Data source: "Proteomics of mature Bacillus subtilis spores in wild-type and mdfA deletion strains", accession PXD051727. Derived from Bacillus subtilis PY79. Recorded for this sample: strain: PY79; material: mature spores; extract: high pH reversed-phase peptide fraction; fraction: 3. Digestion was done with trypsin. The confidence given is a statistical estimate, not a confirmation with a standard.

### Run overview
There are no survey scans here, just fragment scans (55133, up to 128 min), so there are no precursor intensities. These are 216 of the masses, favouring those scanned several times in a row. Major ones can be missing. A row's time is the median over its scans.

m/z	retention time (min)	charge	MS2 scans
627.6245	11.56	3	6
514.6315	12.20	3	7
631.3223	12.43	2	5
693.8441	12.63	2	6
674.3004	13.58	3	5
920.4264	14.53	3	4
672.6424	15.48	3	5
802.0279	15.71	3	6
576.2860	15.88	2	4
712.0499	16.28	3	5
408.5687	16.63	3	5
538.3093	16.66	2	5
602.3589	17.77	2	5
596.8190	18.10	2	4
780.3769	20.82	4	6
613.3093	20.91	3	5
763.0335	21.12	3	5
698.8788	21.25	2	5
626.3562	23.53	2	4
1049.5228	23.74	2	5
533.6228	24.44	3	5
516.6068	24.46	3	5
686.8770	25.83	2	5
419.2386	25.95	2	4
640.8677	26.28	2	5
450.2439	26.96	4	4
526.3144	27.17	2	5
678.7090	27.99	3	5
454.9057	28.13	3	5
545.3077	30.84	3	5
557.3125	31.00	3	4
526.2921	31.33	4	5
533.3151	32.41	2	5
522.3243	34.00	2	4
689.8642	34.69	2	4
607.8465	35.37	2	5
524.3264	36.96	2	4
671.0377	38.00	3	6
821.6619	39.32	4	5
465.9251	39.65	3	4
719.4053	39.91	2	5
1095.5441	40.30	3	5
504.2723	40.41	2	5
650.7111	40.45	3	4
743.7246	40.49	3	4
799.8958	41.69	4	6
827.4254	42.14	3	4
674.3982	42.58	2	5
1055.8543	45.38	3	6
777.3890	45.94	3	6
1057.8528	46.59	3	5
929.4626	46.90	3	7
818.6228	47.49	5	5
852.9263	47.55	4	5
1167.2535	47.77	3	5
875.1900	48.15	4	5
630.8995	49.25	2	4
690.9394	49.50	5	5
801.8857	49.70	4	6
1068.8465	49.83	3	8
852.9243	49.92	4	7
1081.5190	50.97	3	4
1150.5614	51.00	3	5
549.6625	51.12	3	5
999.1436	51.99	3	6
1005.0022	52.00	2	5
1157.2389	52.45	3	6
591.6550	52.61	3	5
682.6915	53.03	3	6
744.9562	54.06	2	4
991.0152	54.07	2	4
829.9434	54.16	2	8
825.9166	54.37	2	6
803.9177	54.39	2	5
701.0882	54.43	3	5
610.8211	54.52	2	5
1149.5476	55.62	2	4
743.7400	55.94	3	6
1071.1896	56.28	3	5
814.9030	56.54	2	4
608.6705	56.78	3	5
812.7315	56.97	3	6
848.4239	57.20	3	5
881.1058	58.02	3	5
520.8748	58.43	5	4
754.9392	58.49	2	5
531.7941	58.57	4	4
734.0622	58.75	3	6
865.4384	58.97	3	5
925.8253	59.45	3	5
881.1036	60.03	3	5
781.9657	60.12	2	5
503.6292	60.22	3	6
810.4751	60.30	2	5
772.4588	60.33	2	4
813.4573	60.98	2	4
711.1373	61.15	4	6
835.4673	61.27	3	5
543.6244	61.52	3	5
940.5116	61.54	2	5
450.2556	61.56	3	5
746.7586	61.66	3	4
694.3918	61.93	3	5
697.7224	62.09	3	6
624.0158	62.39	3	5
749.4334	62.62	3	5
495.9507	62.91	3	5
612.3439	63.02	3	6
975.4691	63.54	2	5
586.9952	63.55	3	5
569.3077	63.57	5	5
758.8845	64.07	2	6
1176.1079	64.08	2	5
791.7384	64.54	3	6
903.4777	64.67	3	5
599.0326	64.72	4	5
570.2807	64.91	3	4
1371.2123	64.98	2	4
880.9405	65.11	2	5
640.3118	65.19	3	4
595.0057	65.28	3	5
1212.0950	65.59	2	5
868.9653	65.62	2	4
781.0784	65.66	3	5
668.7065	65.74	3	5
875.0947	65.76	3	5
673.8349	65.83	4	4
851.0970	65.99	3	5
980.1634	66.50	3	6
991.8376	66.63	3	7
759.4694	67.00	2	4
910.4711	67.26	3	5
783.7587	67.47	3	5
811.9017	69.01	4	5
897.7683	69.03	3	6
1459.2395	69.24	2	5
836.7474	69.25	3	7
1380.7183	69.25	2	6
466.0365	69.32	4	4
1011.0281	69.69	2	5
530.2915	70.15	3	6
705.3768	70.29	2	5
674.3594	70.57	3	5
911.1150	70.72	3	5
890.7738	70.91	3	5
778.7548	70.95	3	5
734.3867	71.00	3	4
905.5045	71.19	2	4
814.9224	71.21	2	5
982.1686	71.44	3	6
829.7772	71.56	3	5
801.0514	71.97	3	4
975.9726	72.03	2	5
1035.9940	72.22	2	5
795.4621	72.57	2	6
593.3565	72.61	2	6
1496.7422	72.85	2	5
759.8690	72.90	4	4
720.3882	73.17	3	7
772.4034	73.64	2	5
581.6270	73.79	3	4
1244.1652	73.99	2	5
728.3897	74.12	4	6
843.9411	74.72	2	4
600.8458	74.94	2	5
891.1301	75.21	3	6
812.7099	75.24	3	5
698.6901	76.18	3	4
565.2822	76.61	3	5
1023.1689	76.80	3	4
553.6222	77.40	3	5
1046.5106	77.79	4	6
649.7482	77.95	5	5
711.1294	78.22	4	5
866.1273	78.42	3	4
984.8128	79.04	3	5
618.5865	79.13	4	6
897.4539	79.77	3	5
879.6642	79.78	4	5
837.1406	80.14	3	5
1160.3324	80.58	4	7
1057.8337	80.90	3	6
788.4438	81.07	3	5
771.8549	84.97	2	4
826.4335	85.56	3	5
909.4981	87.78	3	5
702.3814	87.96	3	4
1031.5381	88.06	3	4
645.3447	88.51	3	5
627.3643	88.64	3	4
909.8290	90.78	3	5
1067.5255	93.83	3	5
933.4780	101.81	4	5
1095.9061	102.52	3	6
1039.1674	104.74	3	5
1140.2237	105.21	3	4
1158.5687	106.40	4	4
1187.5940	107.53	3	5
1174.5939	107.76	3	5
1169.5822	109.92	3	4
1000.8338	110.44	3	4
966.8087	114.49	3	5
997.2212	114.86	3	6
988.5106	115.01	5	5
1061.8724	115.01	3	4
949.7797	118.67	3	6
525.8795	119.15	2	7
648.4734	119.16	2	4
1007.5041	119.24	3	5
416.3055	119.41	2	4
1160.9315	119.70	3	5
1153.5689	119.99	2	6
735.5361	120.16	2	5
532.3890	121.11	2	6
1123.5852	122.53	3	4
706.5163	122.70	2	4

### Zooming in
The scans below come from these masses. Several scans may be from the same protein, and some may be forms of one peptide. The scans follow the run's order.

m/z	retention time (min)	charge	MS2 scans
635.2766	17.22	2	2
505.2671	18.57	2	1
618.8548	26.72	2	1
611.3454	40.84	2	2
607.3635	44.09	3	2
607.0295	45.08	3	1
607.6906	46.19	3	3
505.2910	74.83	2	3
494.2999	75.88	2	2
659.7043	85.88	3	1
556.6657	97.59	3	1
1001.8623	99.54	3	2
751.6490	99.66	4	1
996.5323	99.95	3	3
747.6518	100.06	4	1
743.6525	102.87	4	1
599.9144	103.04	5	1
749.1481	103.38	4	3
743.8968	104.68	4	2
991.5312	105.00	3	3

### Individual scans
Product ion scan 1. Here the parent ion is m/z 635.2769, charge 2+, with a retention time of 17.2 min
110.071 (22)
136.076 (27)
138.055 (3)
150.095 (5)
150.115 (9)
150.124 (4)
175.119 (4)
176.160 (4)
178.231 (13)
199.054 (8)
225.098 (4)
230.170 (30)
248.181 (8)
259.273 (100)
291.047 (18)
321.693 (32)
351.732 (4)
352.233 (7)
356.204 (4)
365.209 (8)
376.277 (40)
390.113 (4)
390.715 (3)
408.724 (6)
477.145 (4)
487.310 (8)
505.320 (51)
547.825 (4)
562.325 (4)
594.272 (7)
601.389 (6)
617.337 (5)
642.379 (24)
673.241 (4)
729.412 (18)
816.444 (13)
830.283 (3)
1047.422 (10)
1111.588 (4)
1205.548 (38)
Assignment: unknown

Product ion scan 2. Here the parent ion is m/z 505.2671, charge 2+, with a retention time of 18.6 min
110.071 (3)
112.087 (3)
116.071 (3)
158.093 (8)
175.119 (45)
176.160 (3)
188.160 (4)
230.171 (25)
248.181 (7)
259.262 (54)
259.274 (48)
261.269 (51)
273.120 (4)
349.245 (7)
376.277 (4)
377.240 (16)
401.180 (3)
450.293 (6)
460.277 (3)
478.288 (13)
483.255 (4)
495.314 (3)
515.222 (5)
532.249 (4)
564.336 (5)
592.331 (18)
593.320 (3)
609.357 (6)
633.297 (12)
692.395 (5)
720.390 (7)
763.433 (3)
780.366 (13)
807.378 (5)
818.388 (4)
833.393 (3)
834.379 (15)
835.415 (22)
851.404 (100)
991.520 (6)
Assignment: no reliable match

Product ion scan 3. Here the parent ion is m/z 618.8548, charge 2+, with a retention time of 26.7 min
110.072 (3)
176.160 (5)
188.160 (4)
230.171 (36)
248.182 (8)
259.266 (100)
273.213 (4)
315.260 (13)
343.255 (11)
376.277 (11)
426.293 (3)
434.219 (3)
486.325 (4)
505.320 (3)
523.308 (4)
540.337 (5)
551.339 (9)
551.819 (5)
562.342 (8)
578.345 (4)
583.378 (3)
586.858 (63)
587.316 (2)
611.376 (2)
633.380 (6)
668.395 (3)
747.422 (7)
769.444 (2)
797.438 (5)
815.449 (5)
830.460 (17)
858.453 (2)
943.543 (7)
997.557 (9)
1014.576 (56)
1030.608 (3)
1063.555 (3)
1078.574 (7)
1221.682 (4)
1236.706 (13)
Assignment: [TMT6plex]-LM[Oxidation]NAGEK[TMT6plex]
Conf.: strong
Other candidates: none close
Peak annotations:
110.072 (3) n/a
176.160 (5) n/a
188.160 (4) n/a
230.171 (36) cleaved tag
248.182 (8) n/a
259.266 (100) n/a
273.213 (4) n/a
315.260 (13) a1
343.255 (11) b1
376.277 (11) y1
426.293 (3) b2-CH4SO
434.219 (3) n/a
486.325 (4) n/a
505.320 (3) y2
523.308 (4) n/a
540.337 (5) b3-CH4SO
551.339 (9) n/a
551.819 (5) n/a
562.342 (8) y3
578.345 (4) n/a
583.378 (3) n/a
586.858 (63) precursor-CH4SO²⁺
587.316 (2) n/a
611.376 (2) b4-CH4SO
633.380 (6) y4
668.395 (3) b5-CH4SO
747.422 (7) y5
769.444 (2) n/a
797.438 (5) b6-CH4SO
815.449 (5) n/a
830.460 (17) y6-CH4SO
858.453 (2) n/a
943.543 (7) n/a
997.557 (9) n/a
1014.576 (56) n/a
1030.608 (3) n/a
1063.555 (3) n/a
1078.574 (7) n/a
1221.682 (4) n/a
1236.706 (13) precursor

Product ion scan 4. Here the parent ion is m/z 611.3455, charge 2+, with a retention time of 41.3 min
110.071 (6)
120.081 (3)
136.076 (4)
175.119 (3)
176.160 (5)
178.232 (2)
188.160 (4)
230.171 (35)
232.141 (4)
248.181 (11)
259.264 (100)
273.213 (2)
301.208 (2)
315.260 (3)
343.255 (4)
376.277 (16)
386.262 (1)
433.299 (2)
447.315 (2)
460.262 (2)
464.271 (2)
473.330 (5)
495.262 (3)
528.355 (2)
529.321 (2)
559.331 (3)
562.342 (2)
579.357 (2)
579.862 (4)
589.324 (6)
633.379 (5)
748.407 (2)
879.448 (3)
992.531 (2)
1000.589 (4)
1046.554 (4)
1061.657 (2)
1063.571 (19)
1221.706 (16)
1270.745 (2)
Against scan 3, the neutral mass is about 15.02 Da lighter. Shared peaks include that scan's b1, y1, y3 and y4.
Assignment: [TMT6plex]-LMN[Deamidated]AGEK[TMT6plex]
Conf.: strong
Other candidates: none close
Peak annotations:
110.071 (6) n/a
120.081 (3) n/a
136.076 (4) n/a
175.119 (3) n/a
176.160 (5) n/a
178.232 (2) n/a
188.160 (4) n/a
230.171 (35) cleaved tag
232.141 (4) n/a
248.181 (11) n/a
259.264 (100) n/a
273.213 (2) n/a
301.208 (2) n/a
315.260 (3) a1
343.255 (4) b1
376.277 (16) y1
386.262 (1) n/a
433.299 (2) n/a
447.315 (2) n/a
460.262 (2) n/a
464.271 (2) n/a
473.330 (5) n/a
495.262 (3) n/a
528.355 (2) n/a
529.321 (2) n/a
559.331 (3) n/a
562.342 (2) y3
579.357 (2) n/a
579.862 (4) n/a
589.324 (6) b3
633.379 (5) y4
748.407 (2) y5
879.448 (3) y6
992.531 (2) n/a
1000.589 (4) n/a
1046.554 (4) n/a
1061.657 (2) n/a
1063.571 (19) n/a
1221.706 (16) n/a
1270.745 (2) n/a

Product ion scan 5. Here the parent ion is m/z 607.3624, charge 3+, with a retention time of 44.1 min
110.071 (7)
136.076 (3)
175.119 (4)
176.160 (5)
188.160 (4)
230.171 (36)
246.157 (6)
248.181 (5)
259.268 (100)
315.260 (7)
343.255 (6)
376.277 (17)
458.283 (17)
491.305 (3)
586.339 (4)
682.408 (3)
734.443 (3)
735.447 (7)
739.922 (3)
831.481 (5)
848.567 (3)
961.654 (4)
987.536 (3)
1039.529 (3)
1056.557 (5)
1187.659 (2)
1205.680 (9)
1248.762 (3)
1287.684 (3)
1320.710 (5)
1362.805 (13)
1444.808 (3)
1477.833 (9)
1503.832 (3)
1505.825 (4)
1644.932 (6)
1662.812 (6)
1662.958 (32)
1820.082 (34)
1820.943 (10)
Assignment: [TMT6plex]-IN[Deamidated]NSAELK[TMT6plex]DK[TMT6plex]
Conf.: very strong
Other candidates: none close
Peak annotations:
110.071 (7) n/a
136.076 (3) n/a
175.119 (4) n/a
176.160 (5) n/a
188.160 (4) n/a
230.171 (36) cleaved tag
246.157 (6) y2²⁺
248.181 (5) n/a
259.268 (100) n/a
315.260 (7) a1
343.255 (6) b1
376.277 (17) y1
458.283 (17) b2
491.305 (3) y2
586.339 (4) n/a
682.408 (3) n/a
734.443 (3) n/a
735.447 (7) n/a
739.922 (3) n/a
831.481 (5) n/a
848.567 (3) y3
961.654 (4) y4
987.536 (3) n/a
1039.529 (3) n/a
1056.557 (5) n/a
1187.659 (2) n/a
1205.680 (9) n/a
1248.762 (3) y7
1287.684 (3) n/a
1320.710 (5) n/a
1362.805 (13) y8
1444.808 (3) b9
1477.833 (9) y9
1503.832 (3) n/a
1505.825 (4) n/a
1644.932 (6) n/a
1662.812 (6) n/a
1662.958 (32) n/a
1820.082 (34) precursor
1820.943 (10) n/a

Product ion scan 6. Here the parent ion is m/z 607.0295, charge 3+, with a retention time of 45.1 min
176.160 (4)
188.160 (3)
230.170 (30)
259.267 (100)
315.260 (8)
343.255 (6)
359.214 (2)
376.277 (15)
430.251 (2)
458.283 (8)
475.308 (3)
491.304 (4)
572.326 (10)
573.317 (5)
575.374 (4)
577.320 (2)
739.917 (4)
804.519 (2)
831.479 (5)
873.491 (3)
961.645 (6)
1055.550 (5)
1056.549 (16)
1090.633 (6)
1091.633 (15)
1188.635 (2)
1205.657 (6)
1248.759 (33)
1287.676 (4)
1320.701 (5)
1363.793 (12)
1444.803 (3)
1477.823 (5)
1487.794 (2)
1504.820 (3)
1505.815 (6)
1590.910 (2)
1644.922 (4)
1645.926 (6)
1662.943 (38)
Relative to scan 5, the neutral mass is about 1.00 Da lighter. Recurring here: that scan's b1, y1, y2, y4 and y7.
Assignment: [TMT6plex]-INNSAELK[TMT6plex]DK[TMT6plex]
Conf.: strong
Other candidates: none close
Peak annotations:
176.160 (4) n/a
188.160 (3) n/a
230.170 (30) cleaved tag
259.267 (100) n/a
315.260 (8) a1
343.255 (6) b1
359.214 (2) n/a
376.277 (15) y1
430.251 (2) n/a
458.283 (8) n/a
475.308 (3) n/a
491.304 (4) y2
572.326 (10) n/a
573.317 (5) n/a
575.374 (4) n/a
577.320 (2) n/a
739.917 (4) n/a
804.519 (2) n/a
831.479 (5) n/a
873.491 (3) n/a
961.645 (6) y4
1055.550 (5) n/a
1056.549 (16) n/a
1090.633 (6) n/a
1091.633 (15) n/a
1188.635 (2) n/a
1205.657 (6) n/a
1248.759 (33) y7
1287.676 (4) n/a
1320.701 (5) n/a
1363.793 (12) n/a
1444.803 (3) n/a
1477.823 (5) n/a
1487.794 (2) n/a
1504.820 (3) n/a
1505.815 (6) n/a
1590.910 (2) n/a
1644.922 (4) n/a
1645.926 (6) n/a
1662.943 (38) n/a

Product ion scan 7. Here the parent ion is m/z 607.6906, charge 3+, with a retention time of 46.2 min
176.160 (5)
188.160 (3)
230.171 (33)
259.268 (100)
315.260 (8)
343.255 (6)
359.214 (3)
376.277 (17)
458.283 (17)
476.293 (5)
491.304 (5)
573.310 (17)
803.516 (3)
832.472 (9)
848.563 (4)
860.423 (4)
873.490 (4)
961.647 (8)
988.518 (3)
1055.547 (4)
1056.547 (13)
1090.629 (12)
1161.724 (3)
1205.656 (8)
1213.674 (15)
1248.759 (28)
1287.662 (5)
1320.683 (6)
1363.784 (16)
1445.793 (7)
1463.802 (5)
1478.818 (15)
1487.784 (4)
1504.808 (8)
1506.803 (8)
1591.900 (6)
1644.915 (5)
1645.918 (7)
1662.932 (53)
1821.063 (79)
Against scan 5, the neutral mass is about 0.98 Da heavier. The peaks in common include that scan's b1, b2, y1, y2, y3, y4 and y7. Shifted by that mass: that scan's b9 to 1445.793, y8 to 1363.784, y9 to 1478.818.
Assignment: [TMT6plex]-IN[Deamidated]N[Deamidated]SAELK[TMT6plex]DK[TMT6plex]
Conf.: very strong
Other candidates: none close
Peak annotations:
176.160 (5) n/a
188.160 (3) n/a
230.171 (33) cleaved tag
259.268 (100) n/a
315.260 (8) a1
343.255 (6) b1
359.214 (3) n/a
376.277 (17) y1
458.283 (17) b2
476.293 (5) n/a
491.304 (5) y2
573.310 (17) b3
803.516 (3) n/a
832.472 (9) n/a
848.563 (4) y3
860.423 (4) b6
873.490 (4) n/a
961.647 (8) y4
988.518 (3) n/a
1055.547 (4) n/a
1056.547 (13) n/a
1090.629 (12) n/a
1161.724 (3) y6
1205.656 (8) n/a
1213.674 (15) n/a
1248.759 (28) y7
1287.662 (5) n/a
1320.683 (6) n/a
1363.784 (16) y8
1445.793 (7) b9
1463.802 (5) n/a
1478.818 (15) y9
1487.784 (4) n/a
1504.808 (8) n/a
1506.803 (8) n/a
1591.900 (6) n/a
1644.915 (5) n/a
1645.918 (7) n/a
1662.932 (53) n/a
1821.063 (79) precursor

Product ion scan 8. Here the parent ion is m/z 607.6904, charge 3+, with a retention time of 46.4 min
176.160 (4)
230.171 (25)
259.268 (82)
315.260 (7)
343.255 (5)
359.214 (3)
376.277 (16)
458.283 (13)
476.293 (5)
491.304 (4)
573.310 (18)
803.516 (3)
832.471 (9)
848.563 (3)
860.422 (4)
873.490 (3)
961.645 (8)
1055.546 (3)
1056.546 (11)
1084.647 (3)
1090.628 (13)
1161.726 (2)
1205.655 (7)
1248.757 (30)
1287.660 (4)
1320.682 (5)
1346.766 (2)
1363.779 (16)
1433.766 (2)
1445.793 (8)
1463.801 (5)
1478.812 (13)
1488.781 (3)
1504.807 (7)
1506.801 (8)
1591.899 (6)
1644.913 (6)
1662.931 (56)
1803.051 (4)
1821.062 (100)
The same precursor as scan 7 and at about the same time. Shared peaks include that scan's y1, y2, y3, y4, y6, y7, y8 and y9.
Assignment: [TMT6plex]-IN[Deamidated]N[Deamidated]SAELK[TMT6plex]DK[TMT6plex]
Conf.: very strong
Other candidates: none close
Peak annotations:
176.160 (4) n/a
230.171 (25) cleaved tag
259.268 (82) n/a
315.260 (7) a1
343.255 (5) b1
359.214 (3) n/a
376.277 (16) y1
458.283 (13) b2
476.293 (5) n/a
491.304 (4) y2
573.310 (18) b3
803.516 (3) n/a
832.471 (9) n/a
848.563 (3) y3
860.422 (4) b6
873.490 (3) n/a
961.645 (8) y4
1055.546 (3) n/a
1056.546 (11) n/a
1084.647 (3) n/a
1090.628 (13) n/a
1161.726 (2) y6
1205.655 (7) n/a
1248.757 (30) y7
1287.660 (4) n/a
1320.682 (5) n/a
1346.766 (2) y8-NH3
1363.779 (16) y8
1433.766 (2) n/a
1445.793 (8) b9
1463.801 (5) n/a
1478.812 (13) y9
1488.781 (3) n/a
1504.807 (7) n/a
1506.801 (8) n/a
1591.899 (6) n/a
1644.913 (6) n/a
1662.931 (56) n/a
1803.051 (4) n/a
1821.062 (100) precursor

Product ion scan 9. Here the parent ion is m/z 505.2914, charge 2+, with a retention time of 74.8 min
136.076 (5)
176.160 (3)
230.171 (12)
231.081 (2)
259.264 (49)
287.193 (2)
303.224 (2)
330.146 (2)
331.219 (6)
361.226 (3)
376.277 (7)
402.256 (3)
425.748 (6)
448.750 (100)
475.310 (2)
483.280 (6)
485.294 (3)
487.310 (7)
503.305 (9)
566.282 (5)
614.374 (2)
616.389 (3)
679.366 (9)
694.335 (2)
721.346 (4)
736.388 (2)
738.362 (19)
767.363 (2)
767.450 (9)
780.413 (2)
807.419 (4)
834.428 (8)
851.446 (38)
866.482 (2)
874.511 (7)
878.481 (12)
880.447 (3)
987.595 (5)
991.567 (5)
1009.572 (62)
Assignment: [TMT6plex]-TPVSLEL with a sodium ion in place of a proton (+21.982 Da) (unlocalised)
Conf.: very weak
Other candidates: none close
Peak annotations:
136.076 (5) n/a
176.160 (3) n/a
230.171 (12) cleaved tag
231.081 (2) n/a
259.264 (49) n/a
287.193 (2) n/a
303.224 (2) a1
330.146 (2) n/a
331.219 (6) b1
361.226 (3) n/a
376.277 (7) n/a
402.256 (3) n/a
425.748 (6) n/a
448.750 (100) n/a
475.310 (2) n/a
483.280 (6) n/a
485.294 (3) n/a
487.310 (7) n/a
503.305 (9) n/a
566.282 (5) n/a
614.374 (2) b4
616.389 (3) n/a
679.366 (9) y6
694.335 (2) n/a
721.346 (4) n/a
736.388 (2) n/a
738.362 (19) n/a
767.363 (2) n/a
767.450 (9) n/a
780.413 (2) n/a
807.419 (4) n/a
834.428 (8) n/a
851.446 (38) n/a
866.482 (2) n/a
874.511 (7) n/a
878.481 (12) b6
880.447 (3) n/a
987.595 (5) n/a
991.567 (5) n/a
1009.572 (62) precursor

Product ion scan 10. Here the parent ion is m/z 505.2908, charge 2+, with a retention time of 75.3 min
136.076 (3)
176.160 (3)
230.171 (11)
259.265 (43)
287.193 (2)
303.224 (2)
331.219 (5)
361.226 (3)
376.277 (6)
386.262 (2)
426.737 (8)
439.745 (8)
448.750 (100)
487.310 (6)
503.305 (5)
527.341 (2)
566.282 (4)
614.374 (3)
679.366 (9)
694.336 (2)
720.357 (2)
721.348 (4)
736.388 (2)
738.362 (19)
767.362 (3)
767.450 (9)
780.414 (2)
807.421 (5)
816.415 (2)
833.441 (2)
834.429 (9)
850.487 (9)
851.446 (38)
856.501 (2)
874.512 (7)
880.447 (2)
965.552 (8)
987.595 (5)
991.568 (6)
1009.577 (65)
Assignment: [TMT6plex]-TPVSLEL with a sodium ion in place of a proton (+21.982 Da) (unlocalised)
Conf.: very weak
Other candidates: none close
Peak annotations:
136.076 (3) n/a
176.160 (3) n/a
230.171 (11) cleaved tag
259.265 (43) n/a
287.193 (2) n/a
303.224 (2) a1
331.219 (5) b1
361.226 (3) n/a
376.277 (6) n/a
386.262 (2) n/a
426.737 (8) n/a
439.745 (8) n/a
448.750 (100) n/a
487.310 (6) n/a
503.305 (5) n/a
527.341 (2) b3
566.282 (4) n/a
614.374 (3) b4
679.366 (9) y6
694.336 (2) n/a
720.357 (2) n/a
721.348 (4) n/a
736.388 (2) n/a
738.362 (19) n/a
767.362 (3) n/a
767.450 (9) n/a
780.414 (2) n/a
807.421 (5) n/a
816.415 (2) n/a
833.441 (2) n/a
834.429 (9) n/a
850.487 (9) n/a
851.446 (38) n/a
856.501 (2) n/a
874.512 (7) n/a
880.447 (2) n/a
965.552 (8) n/a
987.595 (5) n/a
991.568 (6) n/a
1009.577 (65) precursor

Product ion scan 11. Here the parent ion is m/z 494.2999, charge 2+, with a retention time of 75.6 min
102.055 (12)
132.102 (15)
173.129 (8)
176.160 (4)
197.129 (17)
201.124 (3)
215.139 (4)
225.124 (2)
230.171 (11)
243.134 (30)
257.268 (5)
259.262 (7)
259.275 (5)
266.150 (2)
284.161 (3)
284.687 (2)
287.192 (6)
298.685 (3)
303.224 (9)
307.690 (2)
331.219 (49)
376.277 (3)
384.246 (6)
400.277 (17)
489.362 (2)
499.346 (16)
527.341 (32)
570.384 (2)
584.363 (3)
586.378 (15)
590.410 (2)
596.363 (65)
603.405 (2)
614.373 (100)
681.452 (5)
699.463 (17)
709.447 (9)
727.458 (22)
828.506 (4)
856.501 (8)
Assignment: [TMT6plex]-TPVSLEL
Conf.: very strong
Other candidates: none close
Peak annotations:
102.055 (12) immonium E
132.102 (15) y1
173.129 (8) int(SL-CO)
176.160 (4) n/a
197.129 (17) int(PV)
201.124 (3) int(SL)
215.139 (4) n/a
225.124 (2) n/a
230.171 (11) cleaved tag
243.134 (30) y2-H2O
257.268 (5) n/a
259.262 (7) n/a
259.275 (5) n/a
266.150 (2) int(PVS-H2O)
284.161 (3) int(PVS)
284.687 (2) n/a
287.192 (6) n/a
298.685 (3) n/a
303.224 (9) a1
307.690 (2) n/a
331.219 (49) b1
376.277 (3) n/a
384.246 (6) n/a
400.277 (17) a2
489.362 (2) n/a
499.346 (16) a3
527.341 (32) b3
570.384 (2) n/a
584.363 (3) n/a
586.378 (15) a4
590.410 (2) n/a
596.363 (65) b4-H2O
603.405 (2) n/a
614.373 (100) b4
681.452 (5) n/a
699.463 (17) a5
709.447 (9) b5-H2O
727.458 (22) b5
828.506 (4) a6
856.501 (8) b6

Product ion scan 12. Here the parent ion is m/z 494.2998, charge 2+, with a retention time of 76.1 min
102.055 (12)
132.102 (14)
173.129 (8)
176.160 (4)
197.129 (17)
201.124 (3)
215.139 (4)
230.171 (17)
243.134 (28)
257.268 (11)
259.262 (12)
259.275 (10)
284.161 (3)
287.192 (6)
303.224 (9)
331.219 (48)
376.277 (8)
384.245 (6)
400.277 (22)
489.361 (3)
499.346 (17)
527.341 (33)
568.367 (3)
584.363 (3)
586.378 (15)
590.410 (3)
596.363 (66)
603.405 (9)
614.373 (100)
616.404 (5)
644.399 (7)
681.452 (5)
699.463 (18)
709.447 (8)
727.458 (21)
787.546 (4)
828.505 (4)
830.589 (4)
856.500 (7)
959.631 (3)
Same precursor as scan 11. The peaks in common include scan 11's b1, b3, b4, b5, b6 and y1.
Assignment: [TMT6plex]-TPVSLEL
Conf.: very strong
Other candidates: none close
Peak annotations:
102.055 (12) immonium E
132.102 (14) y1
173.129 (8) int(SL-CO)
176.160 (4) n/a
197.129 (17) int(PV)
201.124 (3) int(SL)
215.139 (4) n/a
230.171 (17) cleaved tag
243.134 (28) y2-H2O
257.268 (11) n/a
259.262 (12) n/a
259.275 (10) n/a
284.161 (3) int(PVS)
287.192 (6) n/a
303.224 (9) a1
331.219 (48) b1
376.277 (8) n/a
384.245 (6) n/a
400.277 (22) a2
489.361 (3) n/a
499.346 (17) a3
527.341 (33) b3
568.367 (3) n/a
584.363 (3) n/a
586.378 (15) a4
590.410 (3) n/a
596.363 (66) b4-H2O
603.405 (9) n/a
614.373 (100) b4
616.404 (5) n/a
644.399 (7) n/a
681.452 (5) n/a
699.463 (18) a5
709.447 (8) b5-H2O
727.458 (21) b5
787.546 (4) n/a
828.505 (4) a6
830.589 (4) n/a
856.500 (7) b6
959.631 (3) n/a

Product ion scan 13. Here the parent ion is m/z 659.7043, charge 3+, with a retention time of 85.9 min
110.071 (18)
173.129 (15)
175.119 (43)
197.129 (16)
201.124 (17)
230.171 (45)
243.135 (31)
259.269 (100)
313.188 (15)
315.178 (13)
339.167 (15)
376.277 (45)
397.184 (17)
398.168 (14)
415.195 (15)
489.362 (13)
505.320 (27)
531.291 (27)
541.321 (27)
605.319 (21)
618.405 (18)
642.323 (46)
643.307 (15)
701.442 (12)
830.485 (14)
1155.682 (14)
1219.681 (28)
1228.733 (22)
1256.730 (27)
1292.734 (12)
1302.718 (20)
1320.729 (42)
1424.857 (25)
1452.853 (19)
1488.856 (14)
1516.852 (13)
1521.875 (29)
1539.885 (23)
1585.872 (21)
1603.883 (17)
Against scan 11, this peptide measures about 989.51 Da heavier. Moved by the same mass: scan 11's b1 to 1320.729 (b8 here), b3 to 1516.852 (b10 here), b4 to 1603.883 (b11 here).
Assignment: [TMT6plex]-LM[Oxidation]N[Deamidated]AGEK[TMT6plex]TPVSLEL
Conf.: weak
Other candidates: none close
Peak annotations:
110.071 (18) n/a
173.129 (15) n/a
175.119 (43) n/a
197.129 (16) n/a
201.124 (17) n/a
230.171 (45) cleaved tag
243.135 (31) y2-H2O
259.269 (100) n/a
313.188 (15) n/a
315.178 (13) n/a
339.167 (15) n/a
376.277 (45) n/a
397.184 (17) n/a
398.168 (14) n/a
415.195 (15) n/a
489.362 (13) n/a
505.320 (27) n/a
531.291 (27) n/a
541.321 (27) b3-CH4SO
605.319 (21) b3
618.405 (18) n/a
642.323 (46) n/a
643.307 (15) n/a
701.442 (12) n/a
830.485 (14) n/a
1155.682 (14) b7-CH4SO
1219.681 (28) b7
1228.733 (22) n/a
1256.730 (27) b8-CH4SO
1292.734 (12) a8
1302.718 (20) b8-H2O
1320.729 (42) b8
1424.857 (25) n/a
1452.853 (19) b10-CH4SO
1488.856 (14) a10
1516.852 (13) b10
1521.875 (29) n/a
1539.885 (23) b11-CH4SO
1585.872 (21) b11-H2O
1603.883 (17) b11

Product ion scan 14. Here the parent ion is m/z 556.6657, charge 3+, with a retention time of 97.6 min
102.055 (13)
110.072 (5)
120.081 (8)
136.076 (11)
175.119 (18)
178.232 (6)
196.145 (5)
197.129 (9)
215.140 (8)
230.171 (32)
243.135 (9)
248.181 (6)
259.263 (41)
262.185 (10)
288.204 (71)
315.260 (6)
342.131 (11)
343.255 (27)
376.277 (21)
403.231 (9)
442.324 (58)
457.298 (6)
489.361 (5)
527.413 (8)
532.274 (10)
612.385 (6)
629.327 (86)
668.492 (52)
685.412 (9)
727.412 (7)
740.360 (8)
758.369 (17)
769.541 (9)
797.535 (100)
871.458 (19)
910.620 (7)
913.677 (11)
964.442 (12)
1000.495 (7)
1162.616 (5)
Assignment: [TMT6plex]-LVILEIEPEDIR
Conf.: very strong
Other candidates: none close
Peak annotations:
102.055 (13) immonium E
110.072 (5) n/a
120.081 (8) n/a
136.076 (11) n/a
175.119 (18) y1
178.232 (6) n/a
196.145 (5) n/a
197.129 (9) n/a
215.140 (8) int(LE-CO)
230.171 (32) cleaved tag
243.135 (9) int(LE)
248.181 (6) n/a
259.263 (41) n/a
262.185 (10) n/a
288.204 (71) y2
315.260 (6) a1
342.131 (11) int(PED)
343.255 (27) b1
376.277 (21) n/a
403.231 (9) y3
442.324 (58) b2
457.298 (6) n/a
489.361 (5) n/a
527.413 (8) a3
532.274 (10) y4
612.385 (6) n/a
629.327 (86) y5
668.492 (52) b4
685.412 (9) n/a
727.412 (7) n/a
740.360 (8) y6-H2O
758.369 (17) y6
769.541 (9) a5
797.535 (100) b5
871.458 (19) y7
910.620 (7) b6
913.677 (11) n/a
964.442 (12) n/a
1000.495 (7) y8
1162.616 (5) n/a

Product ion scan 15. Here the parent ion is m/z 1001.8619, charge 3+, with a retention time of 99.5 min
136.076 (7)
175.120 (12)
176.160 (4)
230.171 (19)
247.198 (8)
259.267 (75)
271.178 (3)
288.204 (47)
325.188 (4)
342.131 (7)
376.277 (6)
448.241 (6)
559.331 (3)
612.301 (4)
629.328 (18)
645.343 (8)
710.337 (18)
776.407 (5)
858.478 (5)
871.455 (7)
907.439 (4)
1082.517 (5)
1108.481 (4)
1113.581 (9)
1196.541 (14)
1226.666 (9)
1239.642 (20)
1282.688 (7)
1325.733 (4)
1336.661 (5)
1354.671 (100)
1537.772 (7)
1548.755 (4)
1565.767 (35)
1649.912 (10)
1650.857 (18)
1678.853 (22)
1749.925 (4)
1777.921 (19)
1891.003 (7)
Relative to scan 14, the neutral mass is about 1335.59 Da heavier. Recurring here: that scan's y1, y2, y5 and y7. Shifted by that mass: scan 14's b1 to 1678.853 (b10 here), b2 to 1777.921 (b11 here).
Assignment: [TMT6plex]-W[Dioxidation]FDGK[TMT6plex]DDPNLVILEIEPEDIR
Conf.: strong
Other candidates: none close
Peak annotations:
136.076 (7) n/a
175.120 (12) y1
176.160 (4) n/a
230.171 (19) cleaved tag
247.198 (8) n/a
259.267 (75) n/a
271.178 (3) y2-NH3
288.204 (47) y2
325.188 (4) int(PNL)
342.131 (7) int(PED)
376.277 (6) n/a
448.241 (6) b1
559.331 (3) n/a
612.301 (4) y5-NH3
629.328 (18) y5
645.343 (8) int(DGK[TMT6plex]D)
710.337 (18) b3
776.407 (5) n/a
858.478 (5) n/a
871.455 (7) y7
907.439 (4) n/a
1082.517 (5) n/a
1108.481 (4) n/a
1113.581 (9) y9
1196.541 (14) n/a
1226.666 (9) y10
1239.642 (20) b6
1282.688 (7) n/a
1325.733 (4) y11
1336.661 (5) b7-H2O
1354.671 (100) b7
1537.772 (7) a9
1548.755 (4) b9-NH3
1565.767 (35) b9
1649.912 (10) y14
1650.857 (18) a10
1678.853 (22) b10
1749.925 (4) a11
1777.921 (19) b11
1891.003 (7) b12

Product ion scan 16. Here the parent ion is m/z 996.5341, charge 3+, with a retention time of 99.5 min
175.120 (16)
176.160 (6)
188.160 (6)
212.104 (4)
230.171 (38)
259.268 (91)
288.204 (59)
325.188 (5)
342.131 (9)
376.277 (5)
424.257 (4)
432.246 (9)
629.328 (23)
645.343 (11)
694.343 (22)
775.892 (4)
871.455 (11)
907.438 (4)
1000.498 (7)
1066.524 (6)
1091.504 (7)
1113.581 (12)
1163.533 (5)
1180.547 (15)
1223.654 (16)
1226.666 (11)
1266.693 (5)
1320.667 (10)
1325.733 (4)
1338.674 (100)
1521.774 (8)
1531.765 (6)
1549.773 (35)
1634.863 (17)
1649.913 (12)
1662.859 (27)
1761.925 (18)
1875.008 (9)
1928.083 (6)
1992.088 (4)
Against scan 15, the neutral mass is about 15.98 Da lighter. The peaks in common include scan 15's y1, y2, y5, y7, y9, y10, y11 and y14. Moved by the same mass: scan 15's b3 to 694.343, b6 to 1223.654, b7 to 1338.674, b9 to 1549.773, b10 to 1662.859.
Assignment: [TMT6plex]-W[Oxidation]FDGK[TMT6plex]DDPNLVILEIEPEDIR
Conf.: strong
Other candidates: none close
Peak annotations:
175.120 (16) y1
176.160 (6) n/a
188.160 (6) n/a
212.104 (4) int(PN)
230.171 (38) cleaved tag
259.268 (91) n/a
288.204 (59) y2
325.188 (5) int(PNL)
342.131 (9) int(PED)
376.277 (5) n/a
424.257 (4) int(PNLV)
432.246 (9) b1
629.328 (23) y5
645.343 (11) int(DGK[TMT6plex]D)
694.343 (22) b3
775.892 (4) n/a
871.455 (11) y7
907.438 (4) n/a
1000.498 (7) y8
1066.524 (6) n/a
1091.504 (7) n/a
1113.581 (12) y9
1163.533 (5) n/a
1180.547 (15) n/a
1223.654 (16) b6
1226.666 (11) y10
1266.693 (5) n/a
1320.667 (10) b7-H2O
1325.733 (4) y11
1338.674 (100) b7
1521.774 (8) a9
1531.765 (6) b9-H2O
1549.773 (35) b9
1634.863 (17) a10
1649.913 (12) y14
1662.859 (27) b10
1761.925 (18) b11
1875.008 (9) b12
1928.083 (6) n/a
1992.088 (4) n/a

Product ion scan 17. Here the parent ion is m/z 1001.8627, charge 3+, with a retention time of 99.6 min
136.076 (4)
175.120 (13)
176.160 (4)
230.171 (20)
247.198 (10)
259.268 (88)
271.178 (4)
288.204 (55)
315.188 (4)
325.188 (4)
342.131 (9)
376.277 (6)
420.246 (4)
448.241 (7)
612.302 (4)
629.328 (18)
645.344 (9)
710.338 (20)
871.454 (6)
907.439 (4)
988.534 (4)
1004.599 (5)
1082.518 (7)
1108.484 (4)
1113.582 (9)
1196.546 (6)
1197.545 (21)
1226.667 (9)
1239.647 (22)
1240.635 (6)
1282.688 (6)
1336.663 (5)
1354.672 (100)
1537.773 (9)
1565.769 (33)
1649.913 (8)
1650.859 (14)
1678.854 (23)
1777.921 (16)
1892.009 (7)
Same precursor as scan 15 and at about the same time. Recurring here: scan 15's b11, y1, y2, y5, y7, y9, y10 and y14.
Assignment: [TMT6plex]-W[Dioxidation]FDGK[TMT6plex]DDPNLVILEIEPEDIR
Conf.: strong
Other candidates: none close
Peak annotations:
136.076 (4) n/a
175.120 (13) y1
176.160 (4) n/a
230.171 (20) cleaved tag
247.198 (10) n/a
259.268 (88) n/a
271.178 (4) y2-NH3
288.204 (55) y2
315.188 (4) n/a
325.188 (4) int(PNL)
342.131 (9) int(PED)
376.277 (6) n/a
420.246 (4) a1
448.241 (7) b1
612.302 (4) y5-NH3
629.328 (18) y5
645.344 (9) int(DGK[TMT6plex]D)
710.338 (20) b3
871.454 (6) y7
907.439 (4) n/a
988.534 (4) n/a
1004.599 (5) n/a
1082.518 (7) n/a
1108.484 (4) n/a
1113.582 (9) y9
1196.546 (6) n/a
1197.545 (21) n/a
1226.667 (9) y10
1239.647 (22) b6
1240.635 (6) n/a
1282.688 (6) n/a
1336.663 (5) b7-H2O
1354.672 (100) b7
1537.773 (9) a9
1565.769 (33) b9
1649.913 (8) y14
1650.859 (14) a10
1678.854 (23) b10
1777.921 (16) b11
1892.009 (7) n/a

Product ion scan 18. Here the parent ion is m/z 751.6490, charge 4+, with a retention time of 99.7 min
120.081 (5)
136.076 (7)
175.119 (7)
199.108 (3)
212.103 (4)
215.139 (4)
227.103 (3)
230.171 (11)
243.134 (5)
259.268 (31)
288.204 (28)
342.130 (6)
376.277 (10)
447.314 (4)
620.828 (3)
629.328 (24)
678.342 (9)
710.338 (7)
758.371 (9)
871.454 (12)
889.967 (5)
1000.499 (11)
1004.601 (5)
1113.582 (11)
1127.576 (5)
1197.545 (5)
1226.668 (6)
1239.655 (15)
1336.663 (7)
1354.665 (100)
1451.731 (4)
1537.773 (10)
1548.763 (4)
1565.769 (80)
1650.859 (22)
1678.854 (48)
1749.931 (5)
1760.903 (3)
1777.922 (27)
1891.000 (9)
The same neutral mass as scan 17, in a different charge state and at about the same time. Recurring here: scan 17's b10, b11, y1, y2, y5, y7, y9 and y10.
Assignment: [TMT6plex]-W[Dioxidation]FDGK[TMT6plex]DDPNLVILEIEPEDIR
Conf.: strong
Other candidates: none close
Peak annotations:
120.081 (5) immonium F
136.076 (7) n/a
175.119 (7) y1
199.108 (3) int(EP-CO)
212.103 (4) int(PN)
215.139 (4) int(LE-CO)
227.103 (3) int(EP)
230.171 (11) cleaved tag
243.134 (5) int(LE)
259.268 (31) n/a
288.204 (28) y2
342.130 (6) int(PED)
376.277 (10) n/a
447.314 (4) n/a
620.828 (3) n/a
629.328 (24) y5
678.342 (9) n/a
710.338 (7) b3
758.371 (9) y6
871.454 (12) y7
889.967 (5) n/a
1000.499 (11) y8
1004.601 (5) n/a
1113.582 (11) y9
1127.576 (5) n/a
1197.545 (5) n/a
1226.668 (6) y10
1239.655 (15) b6
1336.663 (7) b7-H2O
1354.665 (100) b7
1451.731 (4) b8
1537.773 (10) a9
1548.763 (4) n/a
1565.769 (80) b9
1650.859 (22) a10
1678.854 (48) b10
1749.931 (5) a11
1760.903 (3) b11-NH3
1777.922 (27) b11
1891.000 (9) b12

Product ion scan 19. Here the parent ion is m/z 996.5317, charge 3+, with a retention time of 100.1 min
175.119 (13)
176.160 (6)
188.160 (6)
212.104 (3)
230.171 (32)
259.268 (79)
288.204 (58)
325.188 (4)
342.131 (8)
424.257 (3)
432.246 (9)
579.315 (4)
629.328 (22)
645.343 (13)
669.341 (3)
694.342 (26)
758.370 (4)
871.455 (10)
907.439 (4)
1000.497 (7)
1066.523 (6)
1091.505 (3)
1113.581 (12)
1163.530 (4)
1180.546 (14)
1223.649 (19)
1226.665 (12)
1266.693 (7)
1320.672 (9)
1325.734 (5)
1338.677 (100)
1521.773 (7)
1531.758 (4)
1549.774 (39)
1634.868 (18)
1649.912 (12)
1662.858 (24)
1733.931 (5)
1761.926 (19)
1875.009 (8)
Same precursor as scan 16. Recurring here: that scan's y2, y5, y7, y8, y9, y10, y11 and y14.
Assignment: [TMT6plex]-W[Oxidation]FDGK[TMT6plex]DDPNLVILEIEPEDIR
Conf.: strong
Other candidates: none close
Peak annotations:
175.119 (13) y1
176.160 (6) n/a
188.160 (6) n/a
212.104 (3) int(PN)
230.171 (32) cleaved tag
259.268 (79) n/a
288.204 (58) y2
325.188 (4) int(PNL)
342.131 (8) int(PED)
424.257 (3) int(PNLV)
432.246 (9) b1
579.315 (4) b2
629.328 (22) y5
645.343 (13) int(DGK[TMT6plex]D)
669.341 (3) n/a
694.342 (26) b3
758.370 (4) y6
871.455 (10) y7
907.439 (4) n/a
1000.497 (7) y8
1066.523 (6) n/a
1091.505 (3) n/a
1113.581 (12) y9
1163.530 (4) n/a
1180.546 (14) n/a
1223.649 (19) b6
1226.665 (12) y10
1266.693 (7) n/a
1320.672 (9) b7-H2O
1325.734 (5) y11
1338.677 (100) b7
1521.773 (7) a9
1531.758 (4) b9-H2O
1549.774 (39) b9
1634.868 (18) a10
1649.912 (12) y14
1662.858 (24) b10
1733.931 (5) a11
1761.926 (19) b11
1875.009 (8) b12

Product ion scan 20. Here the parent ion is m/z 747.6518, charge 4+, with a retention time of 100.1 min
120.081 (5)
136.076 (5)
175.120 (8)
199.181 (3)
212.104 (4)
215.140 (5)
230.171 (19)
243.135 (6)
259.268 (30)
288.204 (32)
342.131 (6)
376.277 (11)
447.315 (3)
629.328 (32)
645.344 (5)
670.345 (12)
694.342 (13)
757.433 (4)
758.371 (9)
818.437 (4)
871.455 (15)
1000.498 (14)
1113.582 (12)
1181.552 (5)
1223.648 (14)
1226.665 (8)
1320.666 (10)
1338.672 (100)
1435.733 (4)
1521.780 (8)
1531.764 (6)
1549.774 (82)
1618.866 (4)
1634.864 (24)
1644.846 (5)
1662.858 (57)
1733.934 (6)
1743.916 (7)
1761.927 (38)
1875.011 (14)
Same neutral mass as scan 16, at another charge. Recurring here: that scan's b12, y1, y2, y5, y7, y8, y9 and y10.
Assignment: [TMT6plex]-W[Oxidation]FDGK[TMT6plex]DDPNLVILEIEPEDIR
Conf.: moderate
Other candidates: none close
Peak annotations:
120.081 (5) immonium F
136.076 (5) n/a
175.120 (8) y1
199.181 (3) n/a
212.104 (4) int(PN)
215.140 (5) int(LE-CO)
230.171 (19) cleaved tag
243.135 (6) int(LE)
259.268 (30) n/a
288.204 (32) y2
342.131 (6) int(PED)
376.277 (11) n/a
447.315 (3) n/a
629.328 (32) y5
645.344 (5) int(DGK[TMT6plex]D)
670.345 (12) n/a
694.342 (13) b3
757.433 (4) n/a
758.371 (9) y6
818.437 (4) n/a
871.455 (15) y7
1000.498 (14) y8
1113.582 (12) y9
1181.552 (5) n/a
1223.648 (14) b6
1226.665 (8) y10
1320.666 (10) b7-H2O
1338.672 (100) b7
1435.733 (4) b8
1521.780 (8) a9
1531.764 (6) b9-H2O
1549.774 (82) b9
1618.866 (4) n/a
1634.864 (24) a10
1644.846 (5) b10-H2O
1662.858 (57) b10
1733.934 (6) a11
1743.916 (7) b11-H2O
1761.927 (38) b11
1875.011 (14) b12

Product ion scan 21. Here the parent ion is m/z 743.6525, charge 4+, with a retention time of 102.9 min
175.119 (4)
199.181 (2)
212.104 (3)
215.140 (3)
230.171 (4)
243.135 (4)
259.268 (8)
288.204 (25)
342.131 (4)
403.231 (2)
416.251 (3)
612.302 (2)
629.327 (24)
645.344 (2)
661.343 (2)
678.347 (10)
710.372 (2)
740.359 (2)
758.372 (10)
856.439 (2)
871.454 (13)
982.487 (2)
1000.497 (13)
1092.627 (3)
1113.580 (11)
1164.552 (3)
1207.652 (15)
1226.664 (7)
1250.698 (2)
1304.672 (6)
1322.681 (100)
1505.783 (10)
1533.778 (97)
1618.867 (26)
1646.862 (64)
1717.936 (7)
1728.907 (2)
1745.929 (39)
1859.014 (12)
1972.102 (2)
Relative to scan 19, the neutral mass is about 15.99 Da lighter. Recurring here: scan 19's y1, y2, y5, y6, y7, y8, y9 and y10. Shifted by that mass: that scan's b1 to 416.251, b3 to 678.347, b6 to 1207.652, b7 to 1322.681, b9 to 1533.778.
Assignment: [TMT6plex]-WFDGK[TMT6plex]DDPNLVILEIEPEDIR
Conf.: very strong
Other candidates: none close
Peak annotations:
175.119 (4) y1
199.181 (2) n/a
212.104 (3) int(PN)
215.140 (3) int(LE-CO)
230.171 (4) cleaved tag
243.135 (4) int(LE)
259.268 (8) n/a
288.204 (25) y2
342.131 (4) int(PED)
403.231 (2) y3
416.251 (3) b1
612.302 (2) y5-NH3
629.327 (24) y5
645.344 (2) int(DGK[TMT6plex]D)
661.343 (2) n/a
678.347 (10) b3
710.372 (2) b8²⁺
740.359 (2) y6-H2O
758.372 (10) y6
856.439 (2) n/a
871.454 (13) y7
982.487 (2) y8-H2O
1000.497 (13) y8
1092.627 (3) b5
1113.580 (11) y9
1164.552 (3) n/a
1207.652 (15) b6
1226.664 (7) y10
1250.698 (2) n/a
1304.672 (6) b7-H2O
1322.681 (100) b7
1505.783 (10) a9
1533.778 (97) b9
1618.867 (26) a10
1646.862 (64) b10
1717.936 (7) a11
1728.907 (2) b11-NH3
1745.929 (39) b11
1859.014 (12) b12
1972.102 (2) b13

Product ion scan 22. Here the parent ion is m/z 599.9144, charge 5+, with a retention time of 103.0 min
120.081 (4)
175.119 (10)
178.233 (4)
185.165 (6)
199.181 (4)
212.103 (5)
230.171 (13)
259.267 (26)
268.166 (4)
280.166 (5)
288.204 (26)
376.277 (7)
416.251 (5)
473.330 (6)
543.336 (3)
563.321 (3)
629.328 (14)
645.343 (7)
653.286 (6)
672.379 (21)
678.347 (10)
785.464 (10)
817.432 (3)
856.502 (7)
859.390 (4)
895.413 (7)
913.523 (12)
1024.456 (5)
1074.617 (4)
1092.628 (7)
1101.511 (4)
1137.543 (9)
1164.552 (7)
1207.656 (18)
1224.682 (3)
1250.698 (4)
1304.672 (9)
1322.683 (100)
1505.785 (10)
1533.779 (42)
Relative to scan 21, this peptide measures about 23.95 Da heavier. Recurring here: scan 21's b3, b5, b6, b7, b9, y1, y2 and y5. Shifted by that mass: scan 21's y7 to 895.413, y8 to 1024.456, y9 to 1137.543.
Assignment: [TMT6plex]-WFDGK[TMT6plex]DDPNLVILEIEPEDIR and an aluminium ion in place of three protons (+23.958 Da), position not fixed by the fragments
Conf.: strong
Other candidates: none close
Peak annotations:
120.081 (4) immonium F
175.119 (10) y1
178.233 (4) n/a
185.165 (6) n/a
199.181 (4) n/a
212.103 (5) int(PN)
230.171 (13) cleaved tag
259.267 (26) n/a
268.166 (4) n/a
280.166 (5) n/a
288.204 (26) y2
376.277 (7) n/a
416.251 (5) b1
473.330 (6) n/a
543.336 (3) n/a
563.321 (3) b2
629.328 (14) y5
645.343 (7) int(DGK[TMT6plex]D)
653.286 (6) n/a
672.379 (21) n/a
678.347 (10) b3
785.464 (10) n/a
817.432 (3) n/a
856.502 (7) n/a
859.390 (4) n/a
895.413 (7) y7
913.523 (12) n/a
1024.456 (5) y8
1074.617 (4) b5-H2O
1092.628 (7) b5
1101.511 (4) n/a
1137.543 (9) y9
1164.552 (7) n/a
1207.656 (18) b6
1224.682 (3) n/a
1250.698 (4) n/a
1304.672 (9) b7-H2O
1322.683 (100) b7
1505.785 (10) a9
1533.779 (42) b9

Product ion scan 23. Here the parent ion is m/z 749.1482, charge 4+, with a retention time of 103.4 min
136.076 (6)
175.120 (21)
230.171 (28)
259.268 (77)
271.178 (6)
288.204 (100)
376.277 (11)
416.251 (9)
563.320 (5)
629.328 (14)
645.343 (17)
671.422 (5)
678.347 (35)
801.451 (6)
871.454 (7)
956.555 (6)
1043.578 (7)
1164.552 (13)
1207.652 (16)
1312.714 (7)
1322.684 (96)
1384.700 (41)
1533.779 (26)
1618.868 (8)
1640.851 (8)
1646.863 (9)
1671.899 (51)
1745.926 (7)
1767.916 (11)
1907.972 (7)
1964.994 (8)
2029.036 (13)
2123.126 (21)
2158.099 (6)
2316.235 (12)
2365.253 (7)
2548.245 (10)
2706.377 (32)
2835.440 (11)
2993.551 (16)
Assignment: no confident match

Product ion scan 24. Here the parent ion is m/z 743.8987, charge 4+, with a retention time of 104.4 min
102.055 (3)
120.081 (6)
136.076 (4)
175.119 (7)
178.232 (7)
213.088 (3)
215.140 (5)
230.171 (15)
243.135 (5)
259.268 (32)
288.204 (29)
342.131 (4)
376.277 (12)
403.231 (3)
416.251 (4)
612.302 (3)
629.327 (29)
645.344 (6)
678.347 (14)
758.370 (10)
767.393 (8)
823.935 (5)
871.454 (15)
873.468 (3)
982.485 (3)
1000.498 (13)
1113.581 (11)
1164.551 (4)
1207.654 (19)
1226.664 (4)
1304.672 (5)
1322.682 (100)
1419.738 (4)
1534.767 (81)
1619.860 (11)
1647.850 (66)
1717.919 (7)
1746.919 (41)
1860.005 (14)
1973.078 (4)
Assignment: [TMT6plex]-WFDGK[TMT6plex]DDPNLVILEIEPEDIR picked at isotope +1
Conf.: strong
Other candidates: none close
Peak annotations:
102.055 (3) immonium E
120.081 (6) immonium F
136.076 (4) n/a
175.119 (7) y1
178.232 (7) n/a
213.088 (3) int(DP)
215.140 (5) int(LE-CO)
230.171 (15) cleaved tag
243.135 (5) int(LE)
259.268 (32) n/a
288.204 (29) y2
342.131 (4) int(PED)
376.277 (12) n/a
403.231 (3) y3
416.251 (4) b1
612.302 (3) y5-NH3
629.327 (29) y5
645.344 (6) int(DGK[TMT6plex]D)
678.347 (14) b3
758.370 (10) y6
767.393 (8) b9²⁺
823.935 (5) b10²⁺
871.454 (15) y7
873.468 (3) b11²⁺
982.485 (3) y8-H2O
1000.498 (13) y8
1113.581 (11) y9
1164.551 (4) n/a
1207.654 (19) b6
1226.664 (4) y10
1304.672 (5) b7-H2O
1322.682 (100) b7
1419.738 (4) b8
1534.767 (81) n/a
1619.860 (11) n/a
1647.850 (66) n/a
1717.919 (7) n/a
1746.919 (41) y15-H2O
1860.005 (14) n/a
1973.078 (4) n/a

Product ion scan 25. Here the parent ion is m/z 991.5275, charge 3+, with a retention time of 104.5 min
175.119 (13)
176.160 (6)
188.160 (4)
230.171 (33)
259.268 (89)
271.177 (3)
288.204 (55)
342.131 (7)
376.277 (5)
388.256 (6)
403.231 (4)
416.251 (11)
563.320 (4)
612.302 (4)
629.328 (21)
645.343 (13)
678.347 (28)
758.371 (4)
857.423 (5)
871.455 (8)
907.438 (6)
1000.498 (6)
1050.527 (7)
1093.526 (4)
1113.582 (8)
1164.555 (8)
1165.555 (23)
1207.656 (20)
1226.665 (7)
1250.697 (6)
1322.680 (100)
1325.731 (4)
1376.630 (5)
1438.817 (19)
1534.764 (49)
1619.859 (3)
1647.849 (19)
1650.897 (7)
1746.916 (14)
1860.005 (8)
Relative to scan 21, the neutral mass is about 0.98 Da heavier. Shared peaks include scan 21's y2, y3, y5, y6, y7, y8, y9 and y10. Moved by the same mass: that scan's b9 to 1534.764, b10 to 1647.849, b11 to 1746.916, b12 to 1860.005.
Assignment: [TMT6plex]-WFDGK[TMT6plex]DDPN[Deamidated]LVILEIEPEDIR
Conf.: very strong
Other candidates: none close
Peak annotations:
175.119 (13) y1
176.160 (6) n/a
188.160 (4) n/a
230.171 (33) cleaved tag
259.268 (89) n/a
271.177 (3) y2-NH3
288.204 (55) y2
342.131 (7) int(PED)
376.277 (5) n/a
388.256 (6) a1
403.231 (4) y3
416.251 (11) b1
563.320 (4) b2
612.302 (4) y5-NH3
629.328 (21) y5
645.343 (13) int(DGK[TMT6plex]D)
678.347 (28) b3
758.371 (4) y6
857.423 (5) n/a
871.455 (8) y7
907.438 (6) n/a
1000.498 (6) y8
1050.527 (7) n/a
1093.526 (4) n/a
1113.582 (8) y9
1164.555 (8) n/a
1165.555 (23) n/a
1207.656 (20) b6
1226.665 (7) y10
1250.697 (6) n/a
1322.680 (100) b7
1325.731 (4) y11
1376.630 (5) n/a
1438.817 (19) y12
1534.764 (49) b9
1619.859 (3) a10
1647.849 (19) b10
1650.897 (7) y14
1746.916 (14) b11
1860.005 (8) b12

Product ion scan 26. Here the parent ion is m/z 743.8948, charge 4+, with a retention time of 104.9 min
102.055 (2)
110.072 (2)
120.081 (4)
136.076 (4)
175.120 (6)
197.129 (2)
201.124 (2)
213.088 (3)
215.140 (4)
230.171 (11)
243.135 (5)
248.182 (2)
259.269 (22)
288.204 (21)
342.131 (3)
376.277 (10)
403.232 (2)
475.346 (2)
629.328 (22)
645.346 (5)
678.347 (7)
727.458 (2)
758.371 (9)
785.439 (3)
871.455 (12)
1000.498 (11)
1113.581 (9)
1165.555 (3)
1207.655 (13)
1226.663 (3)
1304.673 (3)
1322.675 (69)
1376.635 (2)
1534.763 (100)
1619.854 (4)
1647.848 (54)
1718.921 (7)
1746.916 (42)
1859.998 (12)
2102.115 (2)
The same neutral mass as scan 25, at another charge and at about the same time. The peaks in common include scan 25's y2, y3, y5, y6, y7, y8, y9 and y10.
Assignment: [TMT6plex]-WFDGK[TMT6plex]DDPN[Deamidated]LVILEIEPEDIR
Conf.: very strong
Other candidates: none close
Peak annotations:
102.055 (2) immonium E
110.072 (2) n/a
120.081 (4) immonium F
136.076 (4) n/a
175.120 (6) y1
197.129 (2) n/a
201.124 (2) n/a
213.088 (3) int(DP)
215.140 (4) int(LE-CO)
230.171 (11) cleaved tag
243.135 (5) int(LE)
248.182 (2) n/a
259.269 (22) n/a
288.204 (21) y2
342.131 (3) int(PED)
376.277 (10) n/a
403.232 (2) y3
475.346 (2) n/a
629.328 (22) y5
645.346 (5) int(DGK[TMT6plex]D)
678.347 (7) b3
727.458 (2) n/a
758.371 (9) y6
785.439 (3) n/a
871.455 (12) y7
1000.498 (11) y8
1113.581 (9) y9
1165.555 (3) n/a
1207.655 (13) b6
1226.663 (3) y10
1304.673 (3) b7-H2O
1322.675 (69) b7
1376.635 (2) n/a
1534.763 (100) b9
1619.854 (4) a10
1647.848 (54) b10
1718.921 (7) a11
1746.916 (42) b11
1859.998 (12) b12
2102.115 (2) b14

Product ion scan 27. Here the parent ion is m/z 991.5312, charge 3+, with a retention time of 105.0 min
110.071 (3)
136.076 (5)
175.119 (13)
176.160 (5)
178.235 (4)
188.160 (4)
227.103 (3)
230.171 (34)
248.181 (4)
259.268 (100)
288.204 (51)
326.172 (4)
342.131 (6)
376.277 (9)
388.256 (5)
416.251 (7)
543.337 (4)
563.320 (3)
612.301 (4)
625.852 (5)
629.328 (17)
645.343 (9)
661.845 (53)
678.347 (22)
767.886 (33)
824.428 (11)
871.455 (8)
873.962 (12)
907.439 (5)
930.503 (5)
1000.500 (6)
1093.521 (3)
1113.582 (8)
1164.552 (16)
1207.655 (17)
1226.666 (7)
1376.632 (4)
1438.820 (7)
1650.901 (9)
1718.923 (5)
The same precursor as scan 25. Shared peaks include scan 25's y2, y5, y7, y8, y9, y10, y12 and y14.
Assignment: [TMT6plex]-WFDGK[TMT6plex]DDPN[Deamidated]LVILEIEPEDIR
Conf.: very strong
Other candidates: none close
Peak annotations:
110.071 (3) n/a
136.076 (5) n/a
175.119 (13) y1
176.160 (5) n/a
178.235 (4) n/a
188.160 (4) n/a
227.103 (3) int(EP)
230.171 (34) cleaved tag
248.181 (4) n/a
259.268 (100) n/a
288.204 (51) y2
326.172 (4) int(PN[Deamidated]L)
342.131 (6) int(PED)
376.277 (9) n/a
388.256 (5) a1
416.251 (7) b1
543.337 (4) n/a
563.320 (3) b2
612.301 (4) y5-NH3
625.852 (5) n/a
629.328 (17) y5
645.343 (9) int(DGK[TMT6plex]D)
661.845 (53) b7²⁺
678.347 (22) b3
767.886 (33) b9²⁺
824.428 (11) b10²⁺
871.455 (8) y7
873.962 (12) b11²⁺
907.439 (5) n/a
930.503 (5) b12²⁺
1000.500 (6) y8
1093.521 (3) n/a
1113.582 (8) y9
1164.552 (16) n/a
1207.655 (17) b6
1226.666 (7) y10
1376.632 (4) n/a
1438.820 (7) y12
1650.901 (9) y14
1718.923 (5) n/a

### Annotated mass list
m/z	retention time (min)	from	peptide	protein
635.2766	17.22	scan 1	unlabelled	-
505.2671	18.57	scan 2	unlabelled	-
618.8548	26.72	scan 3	[TMT6plex]-LM[Oxidation]NAGEK[TMT6plex]	ydaG
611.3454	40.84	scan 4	[TMT6plex]-LMN[Deamidated]AGEK[TMT6plex]	ydaG
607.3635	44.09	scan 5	[TMT6plex]-IN[Deamidated]NSAELK[TMT6plex]DK[TMT6plex]	ydaG
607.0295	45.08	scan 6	[TMT6plex]-INNSAELK[TMT6plex]DK[TMT6plex]	ydaG
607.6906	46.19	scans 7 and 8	[TMT6plex]-IN[Deamidated]N[Deamidated]SAELK[TMT6plex]DK[TMT6plex]	ydaG
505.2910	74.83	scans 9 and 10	[TMT6plex]-TPVSLEL with a sodium ion in place of a proton (+21.982 Da); the site is not settled (only a guess)	ydaG, if the peptide is right
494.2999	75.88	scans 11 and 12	[TMT6plex]-TPVSLEL	ydaG
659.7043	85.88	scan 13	[TMT6plex]-LM[Oxidation]N[Deamidated]AGEK[TMT6plex]TPVSLEL (uncertain)	ydaG, if the peptide is right
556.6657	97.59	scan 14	[TMT6plex]-LVILEIEPEDIR	ydaG
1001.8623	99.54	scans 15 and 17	[TMT6plex]-W[Dioxidation]FDGK[TMT6plex]DDPNLVILEIEPEDIR	ydaG
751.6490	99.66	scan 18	[TMT6plex]-W[Dioxidation]FDGK[TMT6plex]DDPNLVILEIEPEDIR	ydaG
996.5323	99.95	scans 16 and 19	[TMT6plex]-W[Oxidation]FDGK[TMT6plex]DDPNLVILEIEPEDIR	ydaG
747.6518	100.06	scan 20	[TMT6plex]-W[Oxidation]FDGK[TMT6plex]DDPNLVILEIEPEDIR (uncertain)	ydaG, if the peptide is right
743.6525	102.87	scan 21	[TMT6plex]-WFDGK[TMT6plex]DDPNLVILEIEPEDIR	ydaG
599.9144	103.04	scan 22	[TMT6plex]-WFDGK[TMT6plex]DDPNLVILEIEPEDIR + an aluminium ion in place of three protons (+23.958 Da) (site open)	ydaG
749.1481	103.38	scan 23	unlabelled	-
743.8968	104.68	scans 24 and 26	[TMT6plex]-WFDGK[TMT6plex]DDPN[Deamidated]LVILEIEPEDIR	ydaG
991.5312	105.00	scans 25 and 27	[TMT6plex]-WFDGK[TMT6plex]DDPN[Deamidated]LVILEIEPEDIR	ydaG

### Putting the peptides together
- Scans 3, 4, 5, 6, 7, 8, 11, 12, 14, 15, 16, 17, 18, 19, 21, 22, 24, 25, 26 and 27: 5 peptides of General stress protein 26 (ydaG, P80238). These scans cover residues 88-97 and 106-140 of its 140 residues. Scans 9, 10, 13 and 20 may belong here too.